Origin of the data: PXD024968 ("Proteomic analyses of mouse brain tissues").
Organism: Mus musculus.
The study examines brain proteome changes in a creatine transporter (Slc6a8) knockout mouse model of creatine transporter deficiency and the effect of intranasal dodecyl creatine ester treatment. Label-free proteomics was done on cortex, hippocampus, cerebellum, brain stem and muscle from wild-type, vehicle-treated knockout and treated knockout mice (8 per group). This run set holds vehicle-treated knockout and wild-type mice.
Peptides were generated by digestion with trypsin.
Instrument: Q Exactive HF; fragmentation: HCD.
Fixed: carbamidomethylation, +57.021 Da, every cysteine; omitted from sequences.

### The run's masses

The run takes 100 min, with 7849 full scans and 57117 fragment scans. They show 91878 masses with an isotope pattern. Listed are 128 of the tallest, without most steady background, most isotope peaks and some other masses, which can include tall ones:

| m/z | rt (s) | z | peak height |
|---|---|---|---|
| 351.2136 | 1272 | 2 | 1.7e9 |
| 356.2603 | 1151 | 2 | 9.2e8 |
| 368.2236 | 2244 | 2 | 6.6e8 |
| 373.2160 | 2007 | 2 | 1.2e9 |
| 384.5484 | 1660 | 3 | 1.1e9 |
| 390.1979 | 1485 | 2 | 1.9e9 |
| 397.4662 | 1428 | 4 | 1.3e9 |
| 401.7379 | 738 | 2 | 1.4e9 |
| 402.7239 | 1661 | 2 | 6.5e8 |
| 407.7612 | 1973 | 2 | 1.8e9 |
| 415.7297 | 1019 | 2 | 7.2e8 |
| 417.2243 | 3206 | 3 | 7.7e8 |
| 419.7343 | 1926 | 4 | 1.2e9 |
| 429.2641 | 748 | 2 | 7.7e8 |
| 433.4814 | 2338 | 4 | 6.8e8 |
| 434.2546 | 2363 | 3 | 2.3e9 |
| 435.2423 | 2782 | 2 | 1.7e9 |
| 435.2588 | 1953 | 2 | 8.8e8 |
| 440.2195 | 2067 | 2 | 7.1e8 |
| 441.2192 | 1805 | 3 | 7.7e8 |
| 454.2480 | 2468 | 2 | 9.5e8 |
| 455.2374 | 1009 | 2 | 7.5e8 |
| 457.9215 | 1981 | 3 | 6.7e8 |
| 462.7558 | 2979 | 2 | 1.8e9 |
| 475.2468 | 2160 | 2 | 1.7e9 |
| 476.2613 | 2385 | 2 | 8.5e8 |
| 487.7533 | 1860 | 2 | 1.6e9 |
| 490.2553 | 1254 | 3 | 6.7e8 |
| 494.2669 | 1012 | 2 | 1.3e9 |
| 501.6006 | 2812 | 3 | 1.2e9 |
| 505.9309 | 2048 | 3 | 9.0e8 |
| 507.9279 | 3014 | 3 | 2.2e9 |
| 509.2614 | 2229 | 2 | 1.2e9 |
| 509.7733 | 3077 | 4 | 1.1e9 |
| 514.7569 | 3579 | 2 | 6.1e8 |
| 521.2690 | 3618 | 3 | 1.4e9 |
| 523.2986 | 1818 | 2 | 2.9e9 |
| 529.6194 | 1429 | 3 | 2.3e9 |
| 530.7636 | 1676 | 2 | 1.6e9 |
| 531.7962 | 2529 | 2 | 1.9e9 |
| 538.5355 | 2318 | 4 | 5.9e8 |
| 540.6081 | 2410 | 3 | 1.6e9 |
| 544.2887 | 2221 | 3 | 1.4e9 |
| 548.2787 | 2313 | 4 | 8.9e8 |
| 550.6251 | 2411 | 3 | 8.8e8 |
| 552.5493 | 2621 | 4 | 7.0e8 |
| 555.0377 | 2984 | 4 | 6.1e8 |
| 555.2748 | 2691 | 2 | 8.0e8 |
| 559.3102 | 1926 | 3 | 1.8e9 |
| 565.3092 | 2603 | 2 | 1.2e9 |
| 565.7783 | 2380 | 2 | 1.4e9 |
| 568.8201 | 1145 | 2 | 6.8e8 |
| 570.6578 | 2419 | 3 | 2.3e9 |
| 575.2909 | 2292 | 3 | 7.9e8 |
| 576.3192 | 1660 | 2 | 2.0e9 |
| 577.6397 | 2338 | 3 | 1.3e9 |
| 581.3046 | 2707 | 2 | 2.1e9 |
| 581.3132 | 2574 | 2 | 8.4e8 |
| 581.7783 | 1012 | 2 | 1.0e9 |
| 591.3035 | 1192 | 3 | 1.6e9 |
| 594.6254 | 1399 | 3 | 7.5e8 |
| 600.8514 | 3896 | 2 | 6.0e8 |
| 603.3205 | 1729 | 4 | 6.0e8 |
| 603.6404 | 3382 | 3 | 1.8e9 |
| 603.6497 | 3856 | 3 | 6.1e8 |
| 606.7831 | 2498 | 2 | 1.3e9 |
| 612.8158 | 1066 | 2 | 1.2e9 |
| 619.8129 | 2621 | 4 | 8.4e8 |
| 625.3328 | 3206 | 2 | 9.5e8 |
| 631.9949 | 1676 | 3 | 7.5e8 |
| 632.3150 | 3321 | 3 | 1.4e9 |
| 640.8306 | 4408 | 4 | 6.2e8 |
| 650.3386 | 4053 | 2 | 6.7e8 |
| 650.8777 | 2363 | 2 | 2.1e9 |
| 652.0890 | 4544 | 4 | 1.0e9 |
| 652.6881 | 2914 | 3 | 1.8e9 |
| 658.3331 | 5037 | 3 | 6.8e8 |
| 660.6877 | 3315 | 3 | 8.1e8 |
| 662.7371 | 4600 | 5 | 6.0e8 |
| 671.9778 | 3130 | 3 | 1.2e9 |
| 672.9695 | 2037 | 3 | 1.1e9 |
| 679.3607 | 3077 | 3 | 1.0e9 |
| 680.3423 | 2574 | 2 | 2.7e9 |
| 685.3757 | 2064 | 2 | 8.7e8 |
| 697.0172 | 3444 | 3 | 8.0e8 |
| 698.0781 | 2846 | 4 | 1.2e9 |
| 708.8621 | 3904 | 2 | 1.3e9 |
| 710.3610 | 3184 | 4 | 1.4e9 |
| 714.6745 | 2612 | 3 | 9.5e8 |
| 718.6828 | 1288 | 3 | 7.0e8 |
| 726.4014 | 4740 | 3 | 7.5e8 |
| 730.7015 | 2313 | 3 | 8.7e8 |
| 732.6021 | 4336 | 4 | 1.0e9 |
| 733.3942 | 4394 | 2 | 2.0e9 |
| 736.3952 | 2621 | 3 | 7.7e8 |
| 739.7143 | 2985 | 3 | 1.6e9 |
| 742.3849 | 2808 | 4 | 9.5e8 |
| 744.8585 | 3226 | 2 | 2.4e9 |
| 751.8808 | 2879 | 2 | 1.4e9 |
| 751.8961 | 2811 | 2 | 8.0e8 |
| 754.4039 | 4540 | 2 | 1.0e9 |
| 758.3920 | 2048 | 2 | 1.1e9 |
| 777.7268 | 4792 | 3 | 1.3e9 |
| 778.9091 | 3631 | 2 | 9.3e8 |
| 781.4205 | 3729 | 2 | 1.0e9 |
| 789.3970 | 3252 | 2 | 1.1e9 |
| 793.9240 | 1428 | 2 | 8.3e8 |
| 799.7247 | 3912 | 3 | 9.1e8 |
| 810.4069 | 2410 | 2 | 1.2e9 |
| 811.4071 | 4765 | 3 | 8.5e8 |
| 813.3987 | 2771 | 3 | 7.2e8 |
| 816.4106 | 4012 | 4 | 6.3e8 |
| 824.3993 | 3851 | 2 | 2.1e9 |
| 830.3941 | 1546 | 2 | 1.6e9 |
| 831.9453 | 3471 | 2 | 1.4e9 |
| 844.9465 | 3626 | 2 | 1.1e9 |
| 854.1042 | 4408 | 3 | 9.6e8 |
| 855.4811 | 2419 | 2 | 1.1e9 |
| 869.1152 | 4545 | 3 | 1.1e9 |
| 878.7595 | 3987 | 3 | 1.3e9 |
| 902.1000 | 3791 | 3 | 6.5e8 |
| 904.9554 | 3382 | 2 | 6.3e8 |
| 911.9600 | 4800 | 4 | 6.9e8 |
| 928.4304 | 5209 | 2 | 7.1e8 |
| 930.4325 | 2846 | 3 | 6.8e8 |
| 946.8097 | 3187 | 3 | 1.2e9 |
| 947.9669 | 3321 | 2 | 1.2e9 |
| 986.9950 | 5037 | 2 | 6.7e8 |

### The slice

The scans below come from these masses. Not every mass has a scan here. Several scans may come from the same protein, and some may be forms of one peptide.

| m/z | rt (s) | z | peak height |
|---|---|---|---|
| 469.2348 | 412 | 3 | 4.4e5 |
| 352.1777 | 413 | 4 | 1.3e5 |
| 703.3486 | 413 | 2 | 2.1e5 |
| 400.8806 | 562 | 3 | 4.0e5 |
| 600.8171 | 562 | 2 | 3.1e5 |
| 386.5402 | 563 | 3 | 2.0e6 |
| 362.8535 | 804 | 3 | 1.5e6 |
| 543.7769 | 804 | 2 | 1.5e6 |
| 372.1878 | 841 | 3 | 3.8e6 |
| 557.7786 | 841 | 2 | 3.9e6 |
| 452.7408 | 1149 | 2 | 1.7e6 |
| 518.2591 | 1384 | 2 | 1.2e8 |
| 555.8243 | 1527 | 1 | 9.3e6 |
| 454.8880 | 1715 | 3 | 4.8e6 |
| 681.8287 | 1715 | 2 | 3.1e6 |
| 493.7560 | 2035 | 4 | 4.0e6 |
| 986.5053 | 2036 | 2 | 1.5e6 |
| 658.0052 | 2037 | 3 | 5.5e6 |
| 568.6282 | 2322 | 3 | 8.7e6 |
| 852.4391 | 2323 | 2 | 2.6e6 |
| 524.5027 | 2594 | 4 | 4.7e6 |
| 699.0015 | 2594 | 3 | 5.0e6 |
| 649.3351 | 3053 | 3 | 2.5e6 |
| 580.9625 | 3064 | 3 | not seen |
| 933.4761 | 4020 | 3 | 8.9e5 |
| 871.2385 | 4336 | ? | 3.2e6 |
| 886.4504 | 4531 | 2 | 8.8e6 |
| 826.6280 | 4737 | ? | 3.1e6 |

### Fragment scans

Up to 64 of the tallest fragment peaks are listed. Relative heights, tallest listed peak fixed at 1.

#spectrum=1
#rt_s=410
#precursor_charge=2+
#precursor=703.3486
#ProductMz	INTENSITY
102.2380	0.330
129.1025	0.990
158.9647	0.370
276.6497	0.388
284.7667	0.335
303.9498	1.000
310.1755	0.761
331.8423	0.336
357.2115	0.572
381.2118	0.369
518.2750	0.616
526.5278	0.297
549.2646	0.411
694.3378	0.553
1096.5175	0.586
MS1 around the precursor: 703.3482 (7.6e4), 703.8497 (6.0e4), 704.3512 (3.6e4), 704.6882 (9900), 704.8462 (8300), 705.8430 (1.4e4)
Leading candidate: KLDQCKDHAYK
Match confidence: 90%
Annotated peaks:
- 129.1025: y1-H2O
- 310.1755: y2
- 518.2750: y4
- 1096.5175: b9
- 357.2115: b3
- 694.3378: precursor-H2O²⁺
- 381.2118: y3

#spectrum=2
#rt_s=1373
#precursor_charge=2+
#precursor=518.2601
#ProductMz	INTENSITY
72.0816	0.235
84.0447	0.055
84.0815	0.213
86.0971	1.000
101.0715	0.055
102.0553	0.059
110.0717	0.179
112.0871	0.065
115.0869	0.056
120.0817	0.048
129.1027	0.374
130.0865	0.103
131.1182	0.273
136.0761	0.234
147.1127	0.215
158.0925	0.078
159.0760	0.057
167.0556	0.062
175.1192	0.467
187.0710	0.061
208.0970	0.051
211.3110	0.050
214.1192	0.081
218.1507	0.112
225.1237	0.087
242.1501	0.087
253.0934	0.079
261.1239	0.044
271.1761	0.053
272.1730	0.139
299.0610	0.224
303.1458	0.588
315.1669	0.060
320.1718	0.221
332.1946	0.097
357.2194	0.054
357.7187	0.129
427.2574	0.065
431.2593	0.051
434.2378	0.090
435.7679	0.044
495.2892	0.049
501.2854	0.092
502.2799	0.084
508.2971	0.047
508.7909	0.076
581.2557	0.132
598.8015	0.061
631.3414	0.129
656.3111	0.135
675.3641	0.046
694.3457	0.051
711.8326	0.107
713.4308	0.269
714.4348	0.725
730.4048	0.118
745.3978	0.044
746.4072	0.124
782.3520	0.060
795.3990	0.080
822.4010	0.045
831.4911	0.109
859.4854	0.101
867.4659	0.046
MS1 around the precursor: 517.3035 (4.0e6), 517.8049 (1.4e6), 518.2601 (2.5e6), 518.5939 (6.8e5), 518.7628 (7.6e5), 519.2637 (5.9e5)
Leading candidate: VNQITMSDK
Match confidence: 99%
Annotated peaks:
- 86.0971: immonium L/I
- 129.1027: y1-H2O
- 72.0816: immonium V
- 147.1127: y1
- 84.0815: immonium K-NH3
- 581.2557: y5
- 130.0865: y1-NH3
- 214.1192: b2
- 101.0715: immonium Q
- 84.0447: immonium Q-NH3
- 694.3457: y6
- 822.4010: y7

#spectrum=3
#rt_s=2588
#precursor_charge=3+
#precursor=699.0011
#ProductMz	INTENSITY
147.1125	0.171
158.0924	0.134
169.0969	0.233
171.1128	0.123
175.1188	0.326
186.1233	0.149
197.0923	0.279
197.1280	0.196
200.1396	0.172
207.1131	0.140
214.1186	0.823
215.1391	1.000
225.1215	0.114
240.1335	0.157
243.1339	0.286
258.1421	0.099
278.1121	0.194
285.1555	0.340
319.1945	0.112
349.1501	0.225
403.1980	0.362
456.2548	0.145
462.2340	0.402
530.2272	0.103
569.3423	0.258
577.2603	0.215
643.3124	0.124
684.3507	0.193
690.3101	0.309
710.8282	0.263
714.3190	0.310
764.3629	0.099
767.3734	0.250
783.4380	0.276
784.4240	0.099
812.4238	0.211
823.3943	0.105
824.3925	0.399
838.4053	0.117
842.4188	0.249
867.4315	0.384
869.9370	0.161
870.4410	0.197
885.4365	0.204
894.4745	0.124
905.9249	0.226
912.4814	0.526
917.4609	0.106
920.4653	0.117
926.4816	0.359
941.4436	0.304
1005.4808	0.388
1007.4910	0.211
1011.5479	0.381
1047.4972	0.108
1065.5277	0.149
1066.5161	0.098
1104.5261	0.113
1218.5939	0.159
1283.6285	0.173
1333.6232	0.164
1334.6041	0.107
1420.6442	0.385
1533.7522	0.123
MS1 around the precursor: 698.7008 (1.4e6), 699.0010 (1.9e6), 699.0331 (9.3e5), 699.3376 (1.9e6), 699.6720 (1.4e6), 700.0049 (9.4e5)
Leading candidate: VNAYNLSDNVYKHDWEK
Match confidence: 99%
Annotated peaks:
- 214.1186: b2
- 462.2340: y3
- 824.3925: y13²⁺
- 1005.4808: y7
- 1420.6442: y11
- 285.1555: b3
- 714.3190: y5
- 941.4436: y15²⁺
- 197.0923: b2-NH3
- 710.8282: y11²⁺
- 767.3734: y12²⁺
- 842.4188: y6
- 905.9249: y14²⁺
- 349.1501: y5-NH3²⁺
- 577.2603: y4
- 278.1121: internal YN
- 147.1125: y1
- 1333.6232: y10
- 1218.5939: y9
- 186.1233: a2
- 1533.7522: y12
- 258.1421: y2-H2O

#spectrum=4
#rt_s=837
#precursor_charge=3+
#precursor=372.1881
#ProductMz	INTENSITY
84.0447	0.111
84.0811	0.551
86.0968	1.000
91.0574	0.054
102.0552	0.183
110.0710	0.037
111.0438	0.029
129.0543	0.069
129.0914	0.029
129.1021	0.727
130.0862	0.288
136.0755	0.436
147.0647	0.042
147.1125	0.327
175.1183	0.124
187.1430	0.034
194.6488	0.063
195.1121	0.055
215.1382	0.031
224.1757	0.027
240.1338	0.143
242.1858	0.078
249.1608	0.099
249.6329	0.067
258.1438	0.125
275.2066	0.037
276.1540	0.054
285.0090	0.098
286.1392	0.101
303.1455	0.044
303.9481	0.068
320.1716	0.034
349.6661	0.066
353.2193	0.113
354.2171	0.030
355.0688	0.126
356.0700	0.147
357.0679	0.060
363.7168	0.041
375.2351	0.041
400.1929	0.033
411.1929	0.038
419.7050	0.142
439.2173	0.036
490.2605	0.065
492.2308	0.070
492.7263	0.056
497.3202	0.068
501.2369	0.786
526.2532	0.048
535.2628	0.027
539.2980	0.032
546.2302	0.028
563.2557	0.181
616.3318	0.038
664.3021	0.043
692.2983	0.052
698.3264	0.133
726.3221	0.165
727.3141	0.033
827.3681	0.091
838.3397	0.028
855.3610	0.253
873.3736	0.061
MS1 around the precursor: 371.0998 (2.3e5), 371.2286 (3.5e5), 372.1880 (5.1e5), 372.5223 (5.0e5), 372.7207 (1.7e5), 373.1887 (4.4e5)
Leading candidate: LYRENYEK
Match confidence: 98%
Annotated peaks:
- 86.0968: immonium L/I
- 501.2369: y7²⁺
- 129.1021: y1-H2O
- 84.0811: immonium K-NH3
- 136.0755: immonium Y
- 147.1125: y1
- 130.0862: y1-NH3
- 102.0552: immonium E
- 563.2557: internal YREN
- 419.7050: y6²⁺
- 258.1438: y2-H2O
- 84.0447: immonium E-H2O
- 249.1608: a2
- 492.2308: y7-H2O²⁺
- 492.7263: y7-NH3²⁺
- 276.1540: y2
- 439.2173: y3
- 320.1716: internal YR
- 400.1929: internal REN

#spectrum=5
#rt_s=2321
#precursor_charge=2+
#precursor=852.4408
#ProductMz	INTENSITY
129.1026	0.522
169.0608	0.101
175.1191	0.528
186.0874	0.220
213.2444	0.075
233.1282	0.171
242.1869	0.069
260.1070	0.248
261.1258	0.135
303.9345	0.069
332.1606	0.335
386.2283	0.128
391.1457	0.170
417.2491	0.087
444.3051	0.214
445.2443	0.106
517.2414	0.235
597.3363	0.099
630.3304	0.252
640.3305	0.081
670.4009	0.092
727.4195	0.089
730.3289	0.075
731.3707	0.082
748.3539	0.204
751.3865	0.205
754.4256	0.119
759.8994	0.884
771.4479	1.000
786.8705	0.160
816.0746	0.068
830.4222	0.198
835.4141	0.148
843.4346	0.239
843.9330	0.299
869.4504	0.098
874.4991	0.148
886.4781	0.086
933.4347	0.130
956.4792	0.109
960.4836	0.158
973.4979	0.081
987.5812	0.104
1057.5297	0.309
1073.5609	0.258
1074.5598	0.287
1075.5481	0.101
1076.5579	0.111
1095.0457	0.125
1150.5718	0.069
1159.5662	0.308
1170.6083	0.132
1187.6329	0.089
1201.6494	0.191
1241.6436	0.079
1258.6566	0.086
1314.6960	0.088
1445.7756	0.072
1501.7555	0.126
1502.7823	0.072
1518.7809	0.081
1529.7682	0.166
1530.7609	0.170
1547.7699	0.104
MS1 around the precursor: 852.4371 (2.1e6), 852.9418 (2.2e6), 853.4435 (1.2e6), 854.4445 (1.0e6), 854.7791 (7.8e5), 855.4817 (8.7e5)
Leading candidate: GQPYAITSDTPELRR
Match confidence: 99%
Annotated peaks:
- 771.4479: y6
- 759.8994: y13²⁺
- 175.1191: y1
- 332.1606: internal PYA
- 1057.5297: y9-NH3
- 843.9330: precursor-NH3²⁺
- 1074.5598: y9
- 630.3304: b6
- 843.4346: precursor-H2O²⁺
- 517.2414: b5
- 186.0874: b2
- 444.3051: y3
- 751.3865: y13-NH3²⁺
- 233.1282: internal PY-CO
- 1530.7609: b14+i
- 1529.7682: b14
- 261.1258: internal PY
- 1170.6083: y10-NH3
- 933.4347: b9
- 1501.7555: y13-NH3
- 754.4256: y6-NH3
- 956.4792: y8-NH3
- 445.2443: internal PYAI
- 169.0608: b2-NH3
- 869.4504: y7-NH3
- 670.4009: y5
- 1187.6329: y10
- 1258.6566: y11
- 886.4781: y7
- 731.3707: b7
- 973.4979: y8
- 1518.7809: y13
- 1241.6436: y11-NH3

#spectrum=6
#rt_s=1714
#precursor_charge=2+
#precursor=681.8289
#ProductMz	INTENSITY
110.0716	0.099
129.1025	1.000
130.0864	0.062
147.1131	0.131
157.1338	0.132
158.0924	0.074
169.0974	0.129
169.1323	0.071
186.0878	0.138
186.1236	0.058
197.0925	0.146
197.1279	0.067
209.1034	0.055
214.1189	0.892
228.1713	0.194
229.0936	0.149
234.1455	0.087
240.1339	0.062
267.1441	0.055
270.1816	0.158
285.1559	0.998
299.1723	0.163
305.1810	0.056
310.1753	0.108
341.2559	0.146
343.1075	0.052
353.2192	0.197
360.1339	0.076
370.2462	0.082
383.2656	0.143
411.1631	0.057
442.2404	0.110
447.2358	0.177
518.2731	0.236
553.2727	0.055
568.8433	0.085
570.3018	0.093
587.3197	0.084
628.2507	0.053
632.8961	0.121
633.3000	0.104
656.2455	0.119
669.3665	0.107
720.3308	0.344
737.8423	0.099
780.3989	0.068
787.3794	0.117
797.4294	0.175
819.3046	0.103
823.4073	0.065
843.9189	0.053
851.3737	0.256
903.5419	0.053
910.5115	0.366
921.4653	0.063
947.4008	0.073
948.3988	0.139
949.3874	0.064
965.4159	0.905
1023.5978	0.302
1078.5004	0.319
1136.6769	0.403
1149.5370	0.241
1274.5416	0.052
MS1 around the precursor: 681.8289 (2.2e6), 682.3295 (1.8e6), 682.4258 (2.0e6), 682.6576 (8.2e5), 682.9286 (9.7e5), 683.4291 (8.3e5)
Leading candidate: VNAINMSDAHYK
Match confidence: 99%
Annotated peaks:
- 129.1025: y1-H2O
- 285.1559: b3
- 965.4159: y8
- 214.1189: b2
- 720.3308: y6
- 1078.5004: y9
- 851.3737: y7
- 1149.5370: y10
- 518.2731: y4
- 447.2358: y3
- 299.1723: internal NAI
- 197.0925: b2-NH3
- 186.0878: internal NA
- 147.1131: y1
- 310.1753: y2
- 633.3000: y5
- 110.0716: immonium H
- 158.0924: internal NA-CO
- 947.4008: y8-H2O
- 130.0864: y1-NH3
- 186.1236: a2
- 411.1631: internal SDAH
- 209.1034: internal AH
- 267.1441: b3-H2O

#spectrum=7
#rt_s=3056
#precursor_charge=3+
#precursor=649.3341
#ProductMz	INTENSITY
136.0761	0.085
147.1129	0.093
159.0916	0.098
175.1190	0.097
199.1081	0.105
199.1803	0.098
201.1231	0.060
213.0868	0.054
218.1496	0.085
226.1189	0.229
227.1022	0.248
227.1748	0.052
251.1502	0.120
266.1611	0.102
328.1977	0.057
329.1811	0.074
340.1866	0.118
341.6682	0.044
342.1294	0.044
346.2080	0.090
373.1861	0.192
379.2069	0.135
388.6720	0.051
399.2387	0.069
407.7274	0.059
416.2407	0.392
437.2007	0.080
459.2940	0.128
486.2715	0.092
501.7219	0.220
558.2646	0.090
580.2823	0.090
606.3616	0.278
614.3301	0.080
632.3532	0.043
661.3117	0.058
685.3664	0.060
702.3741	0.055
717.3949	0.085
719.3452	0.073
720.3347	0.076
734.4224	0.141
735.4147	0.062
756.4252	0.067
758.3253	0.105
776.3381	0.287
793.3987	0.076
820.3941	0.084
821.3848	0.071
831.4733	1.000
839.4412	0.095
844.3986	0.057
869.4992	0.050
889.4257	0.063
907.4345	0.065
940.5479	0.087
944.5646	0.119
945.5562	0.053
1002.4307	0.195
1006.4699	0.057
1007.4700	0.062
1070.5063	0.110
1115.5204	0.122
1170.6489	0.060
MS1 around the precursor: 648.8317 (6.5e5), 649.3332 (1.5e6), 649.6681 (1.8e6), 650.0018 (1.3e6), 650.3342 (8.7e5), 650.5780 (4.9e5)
Leading candidate: HKYTMDPELPQFIQAK
Match confidence: 99%
Annotated peaks:
- 831.4733: y7
- 416.2407: y7²⁺
- 776.3381: b6
- 606.3616: y5
- 227.1022: internal PE
- 226.1189: internal PQ
- 501.7219: b8²⁺
- 1002.4307: b8
- 373.1861: internal PQF
- 734.4224: y6
- 459.2940: y4
- 1115.5204: b9
- 944.5646: y8
- 340.1866: internal PEL
- 758.3253: b6-H2O
- 199.1081: internal PE-CO
- 266.1611: b2
- 147.1129: y1
- 486.2715: internal LPQF
- 558.2646: b9²⁺
- 346.2080: y3
- 218.1496: y2
- 717.3949: y6-NH3
- 136.0761: immonium Y
- 437.2007: b7²⁺
- 614.3301: internal PQFIQ
- 329.1811: y3-NH3
- 1170.6489: y10
- 201.1231: y2-NH3
- 685.3664: internal PQFIQA
- 407.7274: y7-NH3²⁺
- 661.3117: b5
- 328.1977: y3-H2O
- 213.0868: internal DP
- 388.6720: b6²⁺
- 342.1294: internal DPE
Probable second peptide in the scan: LLYNNVSNFGR/2 at m/z 648.84, with y1 175.1190, b2 227.1748, y3 379.2069, y5 580.2823, y7 793.3987, y8 907.4345, y9 1070.5063

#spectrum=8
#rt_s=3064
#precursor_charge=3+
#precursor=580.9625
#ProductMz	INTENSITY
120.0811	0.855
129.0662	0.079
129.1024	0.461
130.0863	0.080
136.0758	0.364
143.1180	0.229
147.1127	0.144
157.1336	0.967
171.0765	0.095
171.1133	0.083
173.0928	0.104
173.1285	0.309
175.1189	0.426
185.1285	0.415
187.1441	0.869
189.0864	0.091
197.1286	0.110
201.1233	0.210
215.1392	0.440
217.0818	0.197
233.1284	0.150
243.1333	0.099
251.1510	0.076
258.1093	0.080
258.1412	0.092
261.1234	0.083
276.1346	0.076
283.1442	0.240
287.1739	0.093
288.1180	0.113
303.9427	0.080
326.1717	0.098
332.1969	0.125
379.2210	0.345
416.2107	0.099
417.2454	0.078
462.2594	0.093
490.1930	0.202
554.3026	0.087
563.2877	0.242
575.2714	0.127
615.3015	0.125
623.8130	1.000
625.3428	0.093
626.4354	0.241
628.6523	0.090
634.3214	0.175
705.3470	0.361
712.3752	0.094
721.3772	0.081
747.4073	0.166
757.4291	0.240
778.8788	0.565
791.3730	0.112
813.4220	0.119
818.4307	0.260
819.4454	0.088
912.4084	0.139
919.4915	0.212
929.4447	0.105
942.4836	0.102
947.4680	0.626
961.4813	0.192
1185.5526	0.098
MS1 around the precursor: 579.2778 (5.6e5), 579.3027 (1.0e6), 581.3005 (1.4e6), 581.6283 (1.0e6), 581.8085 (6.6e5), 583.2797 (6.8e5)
Leading candidate: ALFYPYNDSPELRR
Match confidence: 90%
Annotated peaks:
- 623.8130: y10²⁺
- 157.1336: a2
- 120.0811: immonium F
- 778.8788: y12²⁺
- 215.1392: internal EL-CO
- 175.1189: y1
- 185.1285: b2
- 136.0758: immonium Y
- 705.3470: y11²⁺
- 379.2210: y6²⁺
- 757.4291: y6
- 490.1930: internal PYND
- 233.1284: internal YP-CO
- 332.1969: b3
- 615.3015: y10-NH3²⁺
- 243.1333: internal EL
- 287.1739: y4²⁺
- 261.1234: internal YP

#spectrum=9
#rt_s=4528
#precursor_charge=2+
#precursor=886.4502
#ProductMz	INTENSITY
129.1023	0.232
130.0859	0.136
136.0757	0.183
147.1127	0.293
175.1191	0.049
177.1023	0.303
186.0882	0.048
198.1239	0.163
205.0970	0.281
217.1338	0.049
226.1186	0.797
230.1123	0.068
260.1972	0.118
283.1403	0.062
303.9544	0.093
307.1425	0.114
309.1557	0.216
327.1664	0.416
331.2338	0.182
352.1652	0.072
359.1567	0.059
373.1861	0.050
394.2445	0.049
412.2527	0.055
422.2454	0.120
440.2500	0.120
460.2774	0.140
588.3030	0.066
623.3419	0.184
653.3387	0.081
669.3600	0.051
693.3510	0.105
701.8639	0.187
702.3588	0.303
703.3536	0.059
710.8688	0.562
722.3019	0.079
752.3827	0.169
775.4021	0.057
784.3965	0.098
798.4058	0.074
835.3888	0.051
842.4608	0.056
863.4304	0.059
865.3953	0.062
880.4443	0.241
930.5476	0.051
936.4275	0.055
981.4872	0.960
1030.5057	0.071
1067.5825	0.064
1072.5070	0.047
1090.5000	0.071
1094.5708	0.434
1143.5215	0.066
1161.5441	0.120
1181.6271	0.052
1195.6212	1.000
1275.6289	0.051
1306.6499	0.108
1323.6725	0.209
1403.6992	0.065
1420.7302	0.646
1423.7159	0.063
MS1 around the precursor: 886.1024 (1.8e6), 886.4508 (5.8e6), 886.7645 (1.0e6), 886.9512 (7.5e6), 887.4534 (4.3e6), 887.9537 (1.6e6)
Leading candidate: GFFPQTITQEYEAIK
Match confidence: 99%
Annotated peaks:
- 1195.6212: y10
- 981.4872: y8
- 226.1186: internal PQ
- 1420.7302: y12
- 710.8688: y12²⁺
- 1094.5708: y9
- 327.1664: internal PQT
- 702.3588: y12-NH3²⁺
- 177.1023: a2
- 147.1127: y1
- 205.0970: b2
- 880.4443: y7
- 129.1023: y1-H2O
- 309.1557: internal PQT-H2O
- 1323.6725: y11
- 701.8639: y12-H2O²⁺
- 623.3419: y5
- 136.0757: immonium Y
- 331.2338: y3
- 752.3827: y6
- 198.1239: internal PQ-CO
- 460.2774: y4
- 130.0859: y1-NH3
- 440.2500: internal PQTI
- 260.1972: y2
- 1306.6499: y11-NH3
- 784.3965: y13²⁺
- 653.3387: y11-H2O²⁺
- 352.1652: b3
- 230.1123: internal QT
- 1403.6992: y12-NH3
- 359.1567: internal TQE
- 775.4021: y13-H2O²⁺
- 669.3600: internal PQTITQ
- 373.1861: internal FPQ

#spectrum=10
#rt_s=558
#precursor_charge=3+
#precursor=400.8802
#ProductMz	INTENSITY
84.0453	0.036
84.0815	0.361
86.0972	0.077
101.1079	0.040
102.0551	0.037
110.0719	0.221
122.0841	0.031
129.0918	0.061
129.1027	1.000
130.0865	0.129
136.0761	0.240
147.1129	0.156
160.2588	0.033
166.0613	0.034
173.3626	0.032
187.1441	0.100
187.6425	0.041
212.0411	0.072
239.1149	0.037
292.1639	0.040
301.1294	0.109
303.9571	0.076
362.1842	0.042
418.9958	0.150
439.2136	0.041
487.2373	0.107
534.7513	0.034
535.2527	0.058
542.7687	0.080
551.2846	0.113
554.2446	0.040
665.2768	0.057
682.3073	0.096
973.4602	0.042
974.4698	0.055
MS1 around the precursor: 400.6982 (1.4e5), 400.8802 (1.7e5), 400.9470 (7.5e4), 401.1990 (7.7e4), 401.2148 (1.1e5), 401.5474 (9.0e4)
Leading candidate: VKYKQDYEK
Match confidence: 99%
Annotated peaks:
- 129.1027: y1-H2O
- 84.0815: immonium K-NH3
- 136.0761: immonium Y
- 147.1129: y1
- 130.0865: y1-NH3
- 551.2846: y8²⁺
- 487.2373: y7²⁺
- 682.3073: y5
- 542.7687: y8-NH3²⁺
- 535.2527: internal YKQD
- 665.2768: y5-NH3
- 973.4602: y7
- 439.2136: y3
- 101.1079: immonium K
- 554.2446: y4
- 102.0551: immonium E
- 84.0453: immonium E-H2O

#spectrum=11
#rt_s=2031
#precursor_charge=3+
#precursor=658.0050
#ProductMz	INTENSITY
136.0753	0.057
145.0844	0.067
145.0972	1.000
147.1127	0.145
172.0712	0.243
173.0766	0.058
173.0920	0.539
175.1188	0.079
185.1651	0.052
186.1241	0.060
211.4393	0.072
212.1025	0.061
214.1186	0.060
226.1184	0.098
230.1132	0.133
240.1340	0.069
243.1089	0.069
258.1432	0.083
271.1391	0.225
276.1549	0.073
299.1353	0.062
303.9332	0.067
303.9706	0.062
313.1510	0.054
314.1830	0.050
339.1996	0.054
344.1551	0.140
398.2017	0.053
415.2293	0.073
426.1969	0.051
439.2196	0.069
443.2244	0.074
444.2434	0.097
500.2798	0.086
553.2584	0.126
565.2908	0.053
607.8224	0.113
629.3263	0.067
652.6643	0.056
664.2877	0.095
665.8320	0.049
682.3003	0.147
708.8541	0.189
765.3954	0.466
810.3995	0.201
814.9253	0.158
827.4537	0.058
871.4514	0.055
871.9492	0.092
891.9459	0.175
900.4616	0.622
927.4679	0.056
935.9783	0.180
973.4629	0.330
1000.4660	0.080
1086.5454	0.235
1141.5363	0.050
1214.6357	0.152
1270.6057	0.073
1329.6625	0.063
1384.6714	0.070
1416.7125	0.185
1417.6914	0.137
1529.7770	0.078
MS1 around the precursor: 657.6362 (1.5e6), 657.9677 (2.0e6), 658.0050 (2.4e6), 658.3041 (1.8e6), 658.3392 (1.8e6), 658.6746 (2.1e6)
Leading candidate: TAGNVLSDKLYKENYEK
Match confidence: 99%
Annotated peaks:
- 145.0972: a2
- 900.4616: y15²⁺
- 173.0920: b2
- 765.3954: y12²⁺
- 973.4629: y7
- 172.0712: internal GN
- 1086.5454: y8
- 271.1391: internal GNV
- 810.3995: y6
- 708.8541: y11²⁺
- 1416.7125: y11
- 935.9783: y16²⁺
- 891.9459: y15-NH3²⁺
- 814.9253: y13²⁺
- 1214.6357: y9
- 682.3003: y5
- 147.1127: y1
- 344.1551: b4
- 230.1132: b3
- 553.2584: y4
- 607.8224: y9²⁺
- 444.2434: internal LSDK
- 664.2877: y5-H2O
- 871.9492: y14²⁺
- 500.2798: b10²⁺
- 258.1432: y2-H2O
- 1529.7770: y12
- 443.2244: b5
- 415.2293: a5
- 276.1549: y2
- 439.2196: y3
- 243.1089: internal AGN
- 1329.6625: y10
- 212.1025: b3-H2O
- 186.1241: internal NV-CO
- 214.1186: internal NV
- 173.0766: internal GN+i
- 136.0753: immonium Y
- 927.4679: y16-NH3²⁺
- 426.1969: b5-NH3

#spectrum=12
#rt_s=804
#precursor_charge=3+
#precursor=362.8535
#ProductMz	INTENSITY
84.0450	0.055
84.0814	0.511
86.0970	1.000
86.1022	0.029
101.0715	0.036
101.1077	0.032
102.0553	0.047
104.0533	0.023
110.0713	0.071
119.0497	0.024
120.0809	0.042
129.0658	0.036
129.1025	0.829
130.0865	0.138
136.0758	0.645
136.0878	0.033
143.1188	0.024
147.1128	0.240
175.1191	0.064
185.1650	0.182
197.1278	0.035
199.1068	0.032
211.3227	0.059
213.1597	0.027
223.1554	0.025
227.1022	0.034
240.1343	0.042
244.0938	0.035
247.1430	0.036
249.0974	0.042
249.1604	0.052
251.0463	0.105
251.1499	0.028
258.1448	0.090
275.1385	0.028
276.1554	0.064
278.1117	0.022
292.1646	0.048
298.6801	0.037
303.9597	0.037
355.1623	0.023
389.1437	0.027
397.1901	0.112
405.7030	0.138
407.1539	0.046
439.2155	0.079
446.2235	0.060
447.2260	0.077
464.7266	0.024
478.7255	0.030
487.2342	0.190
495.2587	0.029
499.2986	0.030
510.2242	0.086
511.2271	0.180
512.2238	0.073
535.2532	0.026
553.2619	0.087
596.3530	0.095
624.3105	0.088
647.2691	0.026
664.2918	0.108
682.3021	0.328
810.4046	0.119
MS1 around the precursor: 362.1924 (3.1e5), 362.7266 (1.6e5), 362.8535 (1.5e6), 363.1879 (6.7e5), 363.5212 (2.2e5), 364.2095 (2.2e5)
Against scan 11, this peptide measures about 885.45 Da lighter. Recurring here: that scan's y1, y2, y3, y4, y5 and y6.
Leading candidate: LYKENYEK
Match confidence: 99%
Annotated peaks:
- 86.0970: immonium L/I
- 129.1025: y1-H2O
- 136.0758: immonium Y
- 84.0814: immonium K-NH3
- 682.3021: y5
- 147.1128: y1
- 487.2342: y7²⁺
- 405.7030: y6²⁺
- 130.0865: y1-NH3
- 810.4046: y6
- 664.2918: y5-H2O
- 258.1448: y2-H2O
- 553.2619: y4
- 439.2155: y3
- 276.1554: y2
- 84.0450: immonium E-H2O
- 249.1604: a2
- 292.1646: internal YK
- 102.0553: immonium E
- 407.1539: internal ENY
- 244.0938: internal EN
- 101.1077: immonium K
- 478.7255: y7-NH3²⁺
- 389.1437: internal ENY-H2O
- 535.2532: y4-H2O
- 278.1117: internal NY

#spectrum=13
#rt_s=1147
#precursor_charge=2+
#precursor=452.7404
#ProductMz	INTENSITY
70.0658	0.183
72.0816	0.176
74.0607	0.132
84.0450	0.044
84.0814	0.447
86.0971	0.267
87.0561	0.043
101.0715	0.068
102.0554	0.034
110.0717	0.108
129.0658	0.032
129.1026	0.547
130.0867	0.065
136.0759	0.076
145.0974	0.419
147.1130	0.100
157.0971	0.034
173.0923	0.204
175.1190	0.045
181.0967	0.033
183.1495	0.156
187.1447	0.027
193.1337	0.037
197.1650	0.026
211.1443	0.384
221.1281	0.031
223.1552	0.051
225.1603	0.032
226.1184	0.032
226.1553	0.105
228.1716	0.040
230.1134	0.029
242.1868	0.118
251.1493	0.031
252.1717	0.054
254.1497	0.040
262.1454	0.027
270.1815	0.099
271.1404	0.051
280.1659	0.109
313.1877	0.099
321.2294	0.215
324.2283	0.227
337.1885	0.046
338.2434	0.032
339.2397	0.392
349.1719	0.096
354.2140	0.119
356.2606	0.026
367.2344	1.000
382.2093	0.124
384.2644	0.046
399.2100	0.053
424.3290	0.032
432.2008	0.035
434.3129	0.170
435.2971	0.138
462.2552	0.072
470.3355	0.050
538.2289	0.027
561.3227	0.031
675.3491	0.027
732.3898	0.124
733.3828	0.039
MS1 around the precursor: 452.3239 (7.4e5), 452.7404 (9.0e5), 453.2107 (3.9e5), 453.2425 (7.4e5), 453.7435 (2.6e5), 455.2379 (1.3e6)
Against scan 11, the neutral mass is about 1067.53 Da lighter. Recurring here: scan 11's b2, b3 and y1. Shifted by that mass: scan 11's y12 to 462.2552 (y4 here).
Leading candidate: TAGNVLSDK
Match confidence: 99%
Annotated peaks:
- 129.1026: y1-H2O
- 84.0814: immonium K-NH3
- 145.0974: a2
- 86.0971: immonium L/I
- 173.0923: b2
- 72.0816: immonium V
- 74.0607: a1
- 732.3898: y7
- 147.1130: y1
- 349.1719: y3
- 462.2552: y4
- 130.0867: y1-NH3
- 271.1404: internal GNV
- 87.0561: immonium N
- 561.3227: y5
- 230.1134: b3

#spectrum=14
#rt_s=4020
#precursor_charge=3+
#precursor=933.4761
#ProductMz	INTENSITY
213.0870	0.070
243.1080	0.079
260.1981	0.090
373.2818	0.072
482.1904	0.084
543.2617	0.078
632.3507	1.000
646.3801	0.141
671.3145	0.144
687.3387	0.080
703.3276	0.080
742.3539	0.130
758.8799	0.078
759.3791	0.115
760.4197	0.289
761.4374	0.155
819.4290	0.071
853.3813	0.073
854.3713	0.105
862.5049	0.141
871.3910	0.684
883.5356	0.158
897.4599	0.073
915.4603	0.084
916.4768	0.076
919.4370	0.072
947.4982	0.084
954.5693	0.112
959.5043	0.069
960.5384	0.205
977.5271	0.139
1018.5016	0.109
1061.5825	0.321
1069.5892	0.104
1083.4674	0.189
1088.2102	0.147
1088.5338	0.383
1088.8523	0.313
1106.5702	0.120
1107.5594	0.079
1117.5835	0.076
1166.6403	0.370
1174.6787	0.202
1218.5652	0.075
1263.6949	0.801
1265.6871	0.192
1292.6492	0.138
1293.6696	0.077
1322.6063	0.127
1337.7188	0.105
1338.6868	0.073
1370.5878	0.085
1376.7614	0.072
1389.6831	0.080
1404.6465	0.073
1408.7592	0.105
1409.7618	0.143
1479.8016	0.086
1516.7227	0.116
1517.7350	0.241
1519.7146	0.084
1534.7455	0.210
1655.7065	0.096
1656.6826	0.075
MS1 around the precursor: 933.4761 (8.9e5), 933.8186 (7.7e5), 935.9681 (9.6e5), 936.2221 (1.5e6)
Leading candidate: QNWEDTKDKYLLPPDAPELVQAVK via the M+1 peak
Match confidence: 85%
Also possible: something else - 15%
Annotated peaks:
- 632.3507: y12²⁺
- 1263.6949: y12
- 1166.6403: y11
- 1517.7350: b12-NH3
- 1534.7455: b12
- 883.5356: y8
- 1516.7227: b12-H2O
- 759.3791: b12-NH3²⁺
- 954.5693: y9
- 1069.5892: y10
- 243.1080: b2
- 758.8799: b12-H2O²⁺
- 1404.6465: b11-NH3
- 1376.7614: y13

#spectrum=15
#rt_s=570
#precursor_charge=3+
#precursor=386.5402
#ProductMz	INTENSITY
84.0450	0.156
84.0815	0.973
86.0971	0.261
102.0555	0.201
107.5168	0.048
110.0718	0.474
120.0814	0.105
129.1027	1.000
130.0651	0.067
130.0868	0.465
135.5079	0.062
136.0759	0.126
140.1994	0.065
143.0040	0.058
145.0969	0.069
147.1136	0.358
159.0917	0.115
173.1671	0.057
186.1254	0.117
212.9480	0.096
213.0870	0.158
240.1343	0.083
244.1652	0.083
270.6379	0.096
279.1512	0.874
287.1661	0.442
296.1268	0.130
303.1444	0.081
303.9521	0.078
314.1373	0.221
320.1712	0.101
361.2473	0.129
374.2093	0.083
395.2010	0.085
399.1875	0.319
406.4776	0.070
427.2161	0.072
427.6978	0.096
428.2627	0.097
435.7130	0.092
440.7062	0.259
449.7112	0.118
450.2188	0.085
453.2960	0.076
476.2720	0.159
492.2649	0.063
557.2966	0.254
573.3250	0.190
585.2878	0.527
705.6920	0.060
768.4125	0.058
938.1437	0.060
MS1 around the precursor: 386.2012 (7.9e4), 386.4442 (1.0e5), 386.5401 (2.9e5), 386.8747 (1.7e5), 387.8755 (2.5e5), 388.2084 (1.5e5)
Leading candidate: YRQHPDTLK
Match confidence: 50%
Also possible: YRQHPDTIK - 50%
The sequence fits with Ile and with Leu.
Annotated peaks (best match):
- 129.1027: y1-H2O
- 84.0815: immonium K-NH3
- 585.2878: b4
- 110.0718: immonium H
- 130.0868: y1-NH3
- 287.1661: y5²⁺
- 147.1136: y1
- 399.1875: b6²⁺
- 86.0971: immonium L/I
- 440.7062: b7-H2O²⁺
- 557.2966: a4
- 314.1373: internal PDT
- 573.3250: y5
- 476.2720: y4
- 84.0450: immonium Q-NH3
- 296.1268: internal PDT-H2O
- 361.2473: y3
- 136.0759: immonium Y
- 449.7112: b7²⁺
- 320.1712: b2
- 303.1444: b2-NH3
- 427.2161: internal PDTL

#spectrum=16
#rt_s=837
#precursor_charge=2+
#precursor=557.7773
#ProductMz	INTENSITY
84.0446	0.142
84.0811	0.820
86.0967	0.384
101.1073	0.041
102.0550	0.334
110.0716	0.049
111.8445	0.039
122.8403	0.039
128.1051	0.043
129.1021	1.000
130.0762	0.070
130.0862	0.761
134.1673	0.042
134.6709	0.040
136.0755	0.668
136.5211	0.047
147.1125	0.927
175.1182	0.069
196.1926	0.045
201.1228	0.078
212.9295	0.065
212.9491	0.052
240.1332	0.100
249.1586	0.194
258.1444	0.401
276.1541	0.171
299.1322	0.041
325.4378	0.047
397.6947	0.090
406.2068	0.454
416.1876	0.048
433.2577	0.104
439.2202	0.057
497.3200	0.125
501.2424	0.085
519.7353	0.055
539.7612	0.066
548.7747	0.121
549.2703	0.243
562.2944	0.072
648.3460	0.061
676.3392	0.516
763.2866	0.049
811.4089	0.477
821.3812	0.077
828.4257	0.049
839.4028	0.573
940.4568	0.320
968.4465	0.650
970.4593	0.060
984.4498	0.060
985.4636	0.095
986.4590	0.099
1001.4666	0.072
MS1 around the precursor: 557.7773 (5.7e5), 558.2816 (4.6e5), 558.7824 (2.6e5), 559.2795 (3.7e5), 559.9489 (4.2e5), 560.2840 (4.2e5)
The same neutral mass as scan 4, at another charge and at about the same time. Shared peaks include scan 4's y1, y2, y3 and y7²⁺.
Leading candidate: LYRENYEK
Match confidence: 90%
Annotated peaks:
- 129.1021: y1-H2O
- 147.1125: y1
- 84.0811: immonium K-NH3
- 130.0862: y1-NH3
- 136.0755: immonium Y
- 968.4465: b7
- 839.4028: b6
- 676.3392: b5
- 811.4089: a6
- 258.1444: y2-H2O
- 86.0967: immonium L/I
- 102.0550: immonium E
- 940.4568: a7
- 549.2703: precursor-NH3²⁺
- 249.1586: a2
- 276.1541: y2
- 84.0446: immonium E-H2O
- 548.7747: precursor-H2O²⁺
- 433.2577: b3
- 501.2424: y7²⁺
- 821.3812: b6-H2O
- 1001.4666: y7
- 562.2944: b4
- 648.3460: a5
- 984.4498: y7-NH3
- 439.2202: y3
- 101.1073: immonium K

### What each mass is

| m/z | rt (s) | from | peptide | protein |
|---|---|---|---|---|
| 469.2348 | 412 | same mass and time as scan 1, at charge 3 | KLDQCKDHAYK | Neb |
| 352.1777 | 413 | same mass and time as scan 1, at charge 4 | KLDQCKDHAYK | Neb |
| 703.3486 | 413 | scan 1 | KLDQCKDHAYK | Neb |
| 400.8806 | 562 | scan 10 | VKYKQDYEK | Neb |
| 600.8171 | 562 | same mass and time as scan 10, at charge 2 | VKYKQDYEK | Neb |
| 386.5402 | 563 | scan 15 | YRQHPDTLK (I or L uncertain) | Neb |
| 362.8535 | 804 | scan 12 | LYKENYEK | Neb |
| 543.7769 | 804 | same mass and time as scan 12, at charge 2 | LYKENYEK | Neb |
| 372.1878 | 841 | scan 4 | LYRENYEK | Neb |
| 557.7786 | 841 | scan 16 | LYRENYEK | Neb |
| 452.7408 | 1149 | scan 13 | TAGNVLSDK | Neb |
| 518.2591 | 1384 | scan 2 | VNQITMSDK | Neb |
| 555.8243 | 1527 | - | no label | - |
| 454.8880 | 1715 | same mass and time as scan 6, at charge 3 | VNAINMSDAHYK | Neb |
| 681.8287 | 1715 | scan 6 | VNAINMSDAHYK | Neb |
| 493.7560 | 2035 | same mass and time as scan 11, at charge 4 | TAGNVLSDKLYKENYEK | Neb |
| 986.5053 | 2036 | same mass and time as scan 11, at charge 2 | TAGNVLSDKLYKENYEK | Neb |
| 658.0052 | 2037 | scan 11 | TAGNVLSDKLYKENYEK | Neb |
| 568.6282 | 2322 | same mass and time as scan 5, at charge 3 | GQPYAITSDTPELRR | Neb |
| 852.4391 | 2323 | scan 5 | GQPYAITSDTPELRR | Neb |
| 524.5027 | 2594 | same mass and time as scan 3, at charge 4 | VNAYNLSDNVYKHDWEK | Neb |
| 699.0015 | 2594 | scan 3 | VNAYNLSDNVYKHDWEK | Neb |
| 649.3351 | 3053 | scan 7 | HKYTMDPELPQFIQAK | Neb |
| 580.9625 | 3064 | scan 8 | ALFYPYNDSPELRR | Neb |
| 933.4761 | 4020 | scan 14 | QNWEDTKDKYLLPPDAPELVQAVK via the M+1 peak | Neb |
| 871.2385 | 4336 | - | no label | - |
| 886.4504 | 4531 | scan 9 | GFFPQTITQEYEAIK | Neb |
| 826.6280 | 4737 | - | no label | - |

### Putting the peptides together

- Scans 1, 2, 3, 4, 5, 6, 7, 8, 9, 10, 11, 12, 13, 14, 15 and 16: 15 peptides of Nebulin (Neb, A0A571BF58). These scans cover residues 105-119, 169-192, 211-224, 341-349, 372-388, 464-489, 629-636, 793-809, 979-987, 1509-1536 and 1769-1777 of its 7523 residues.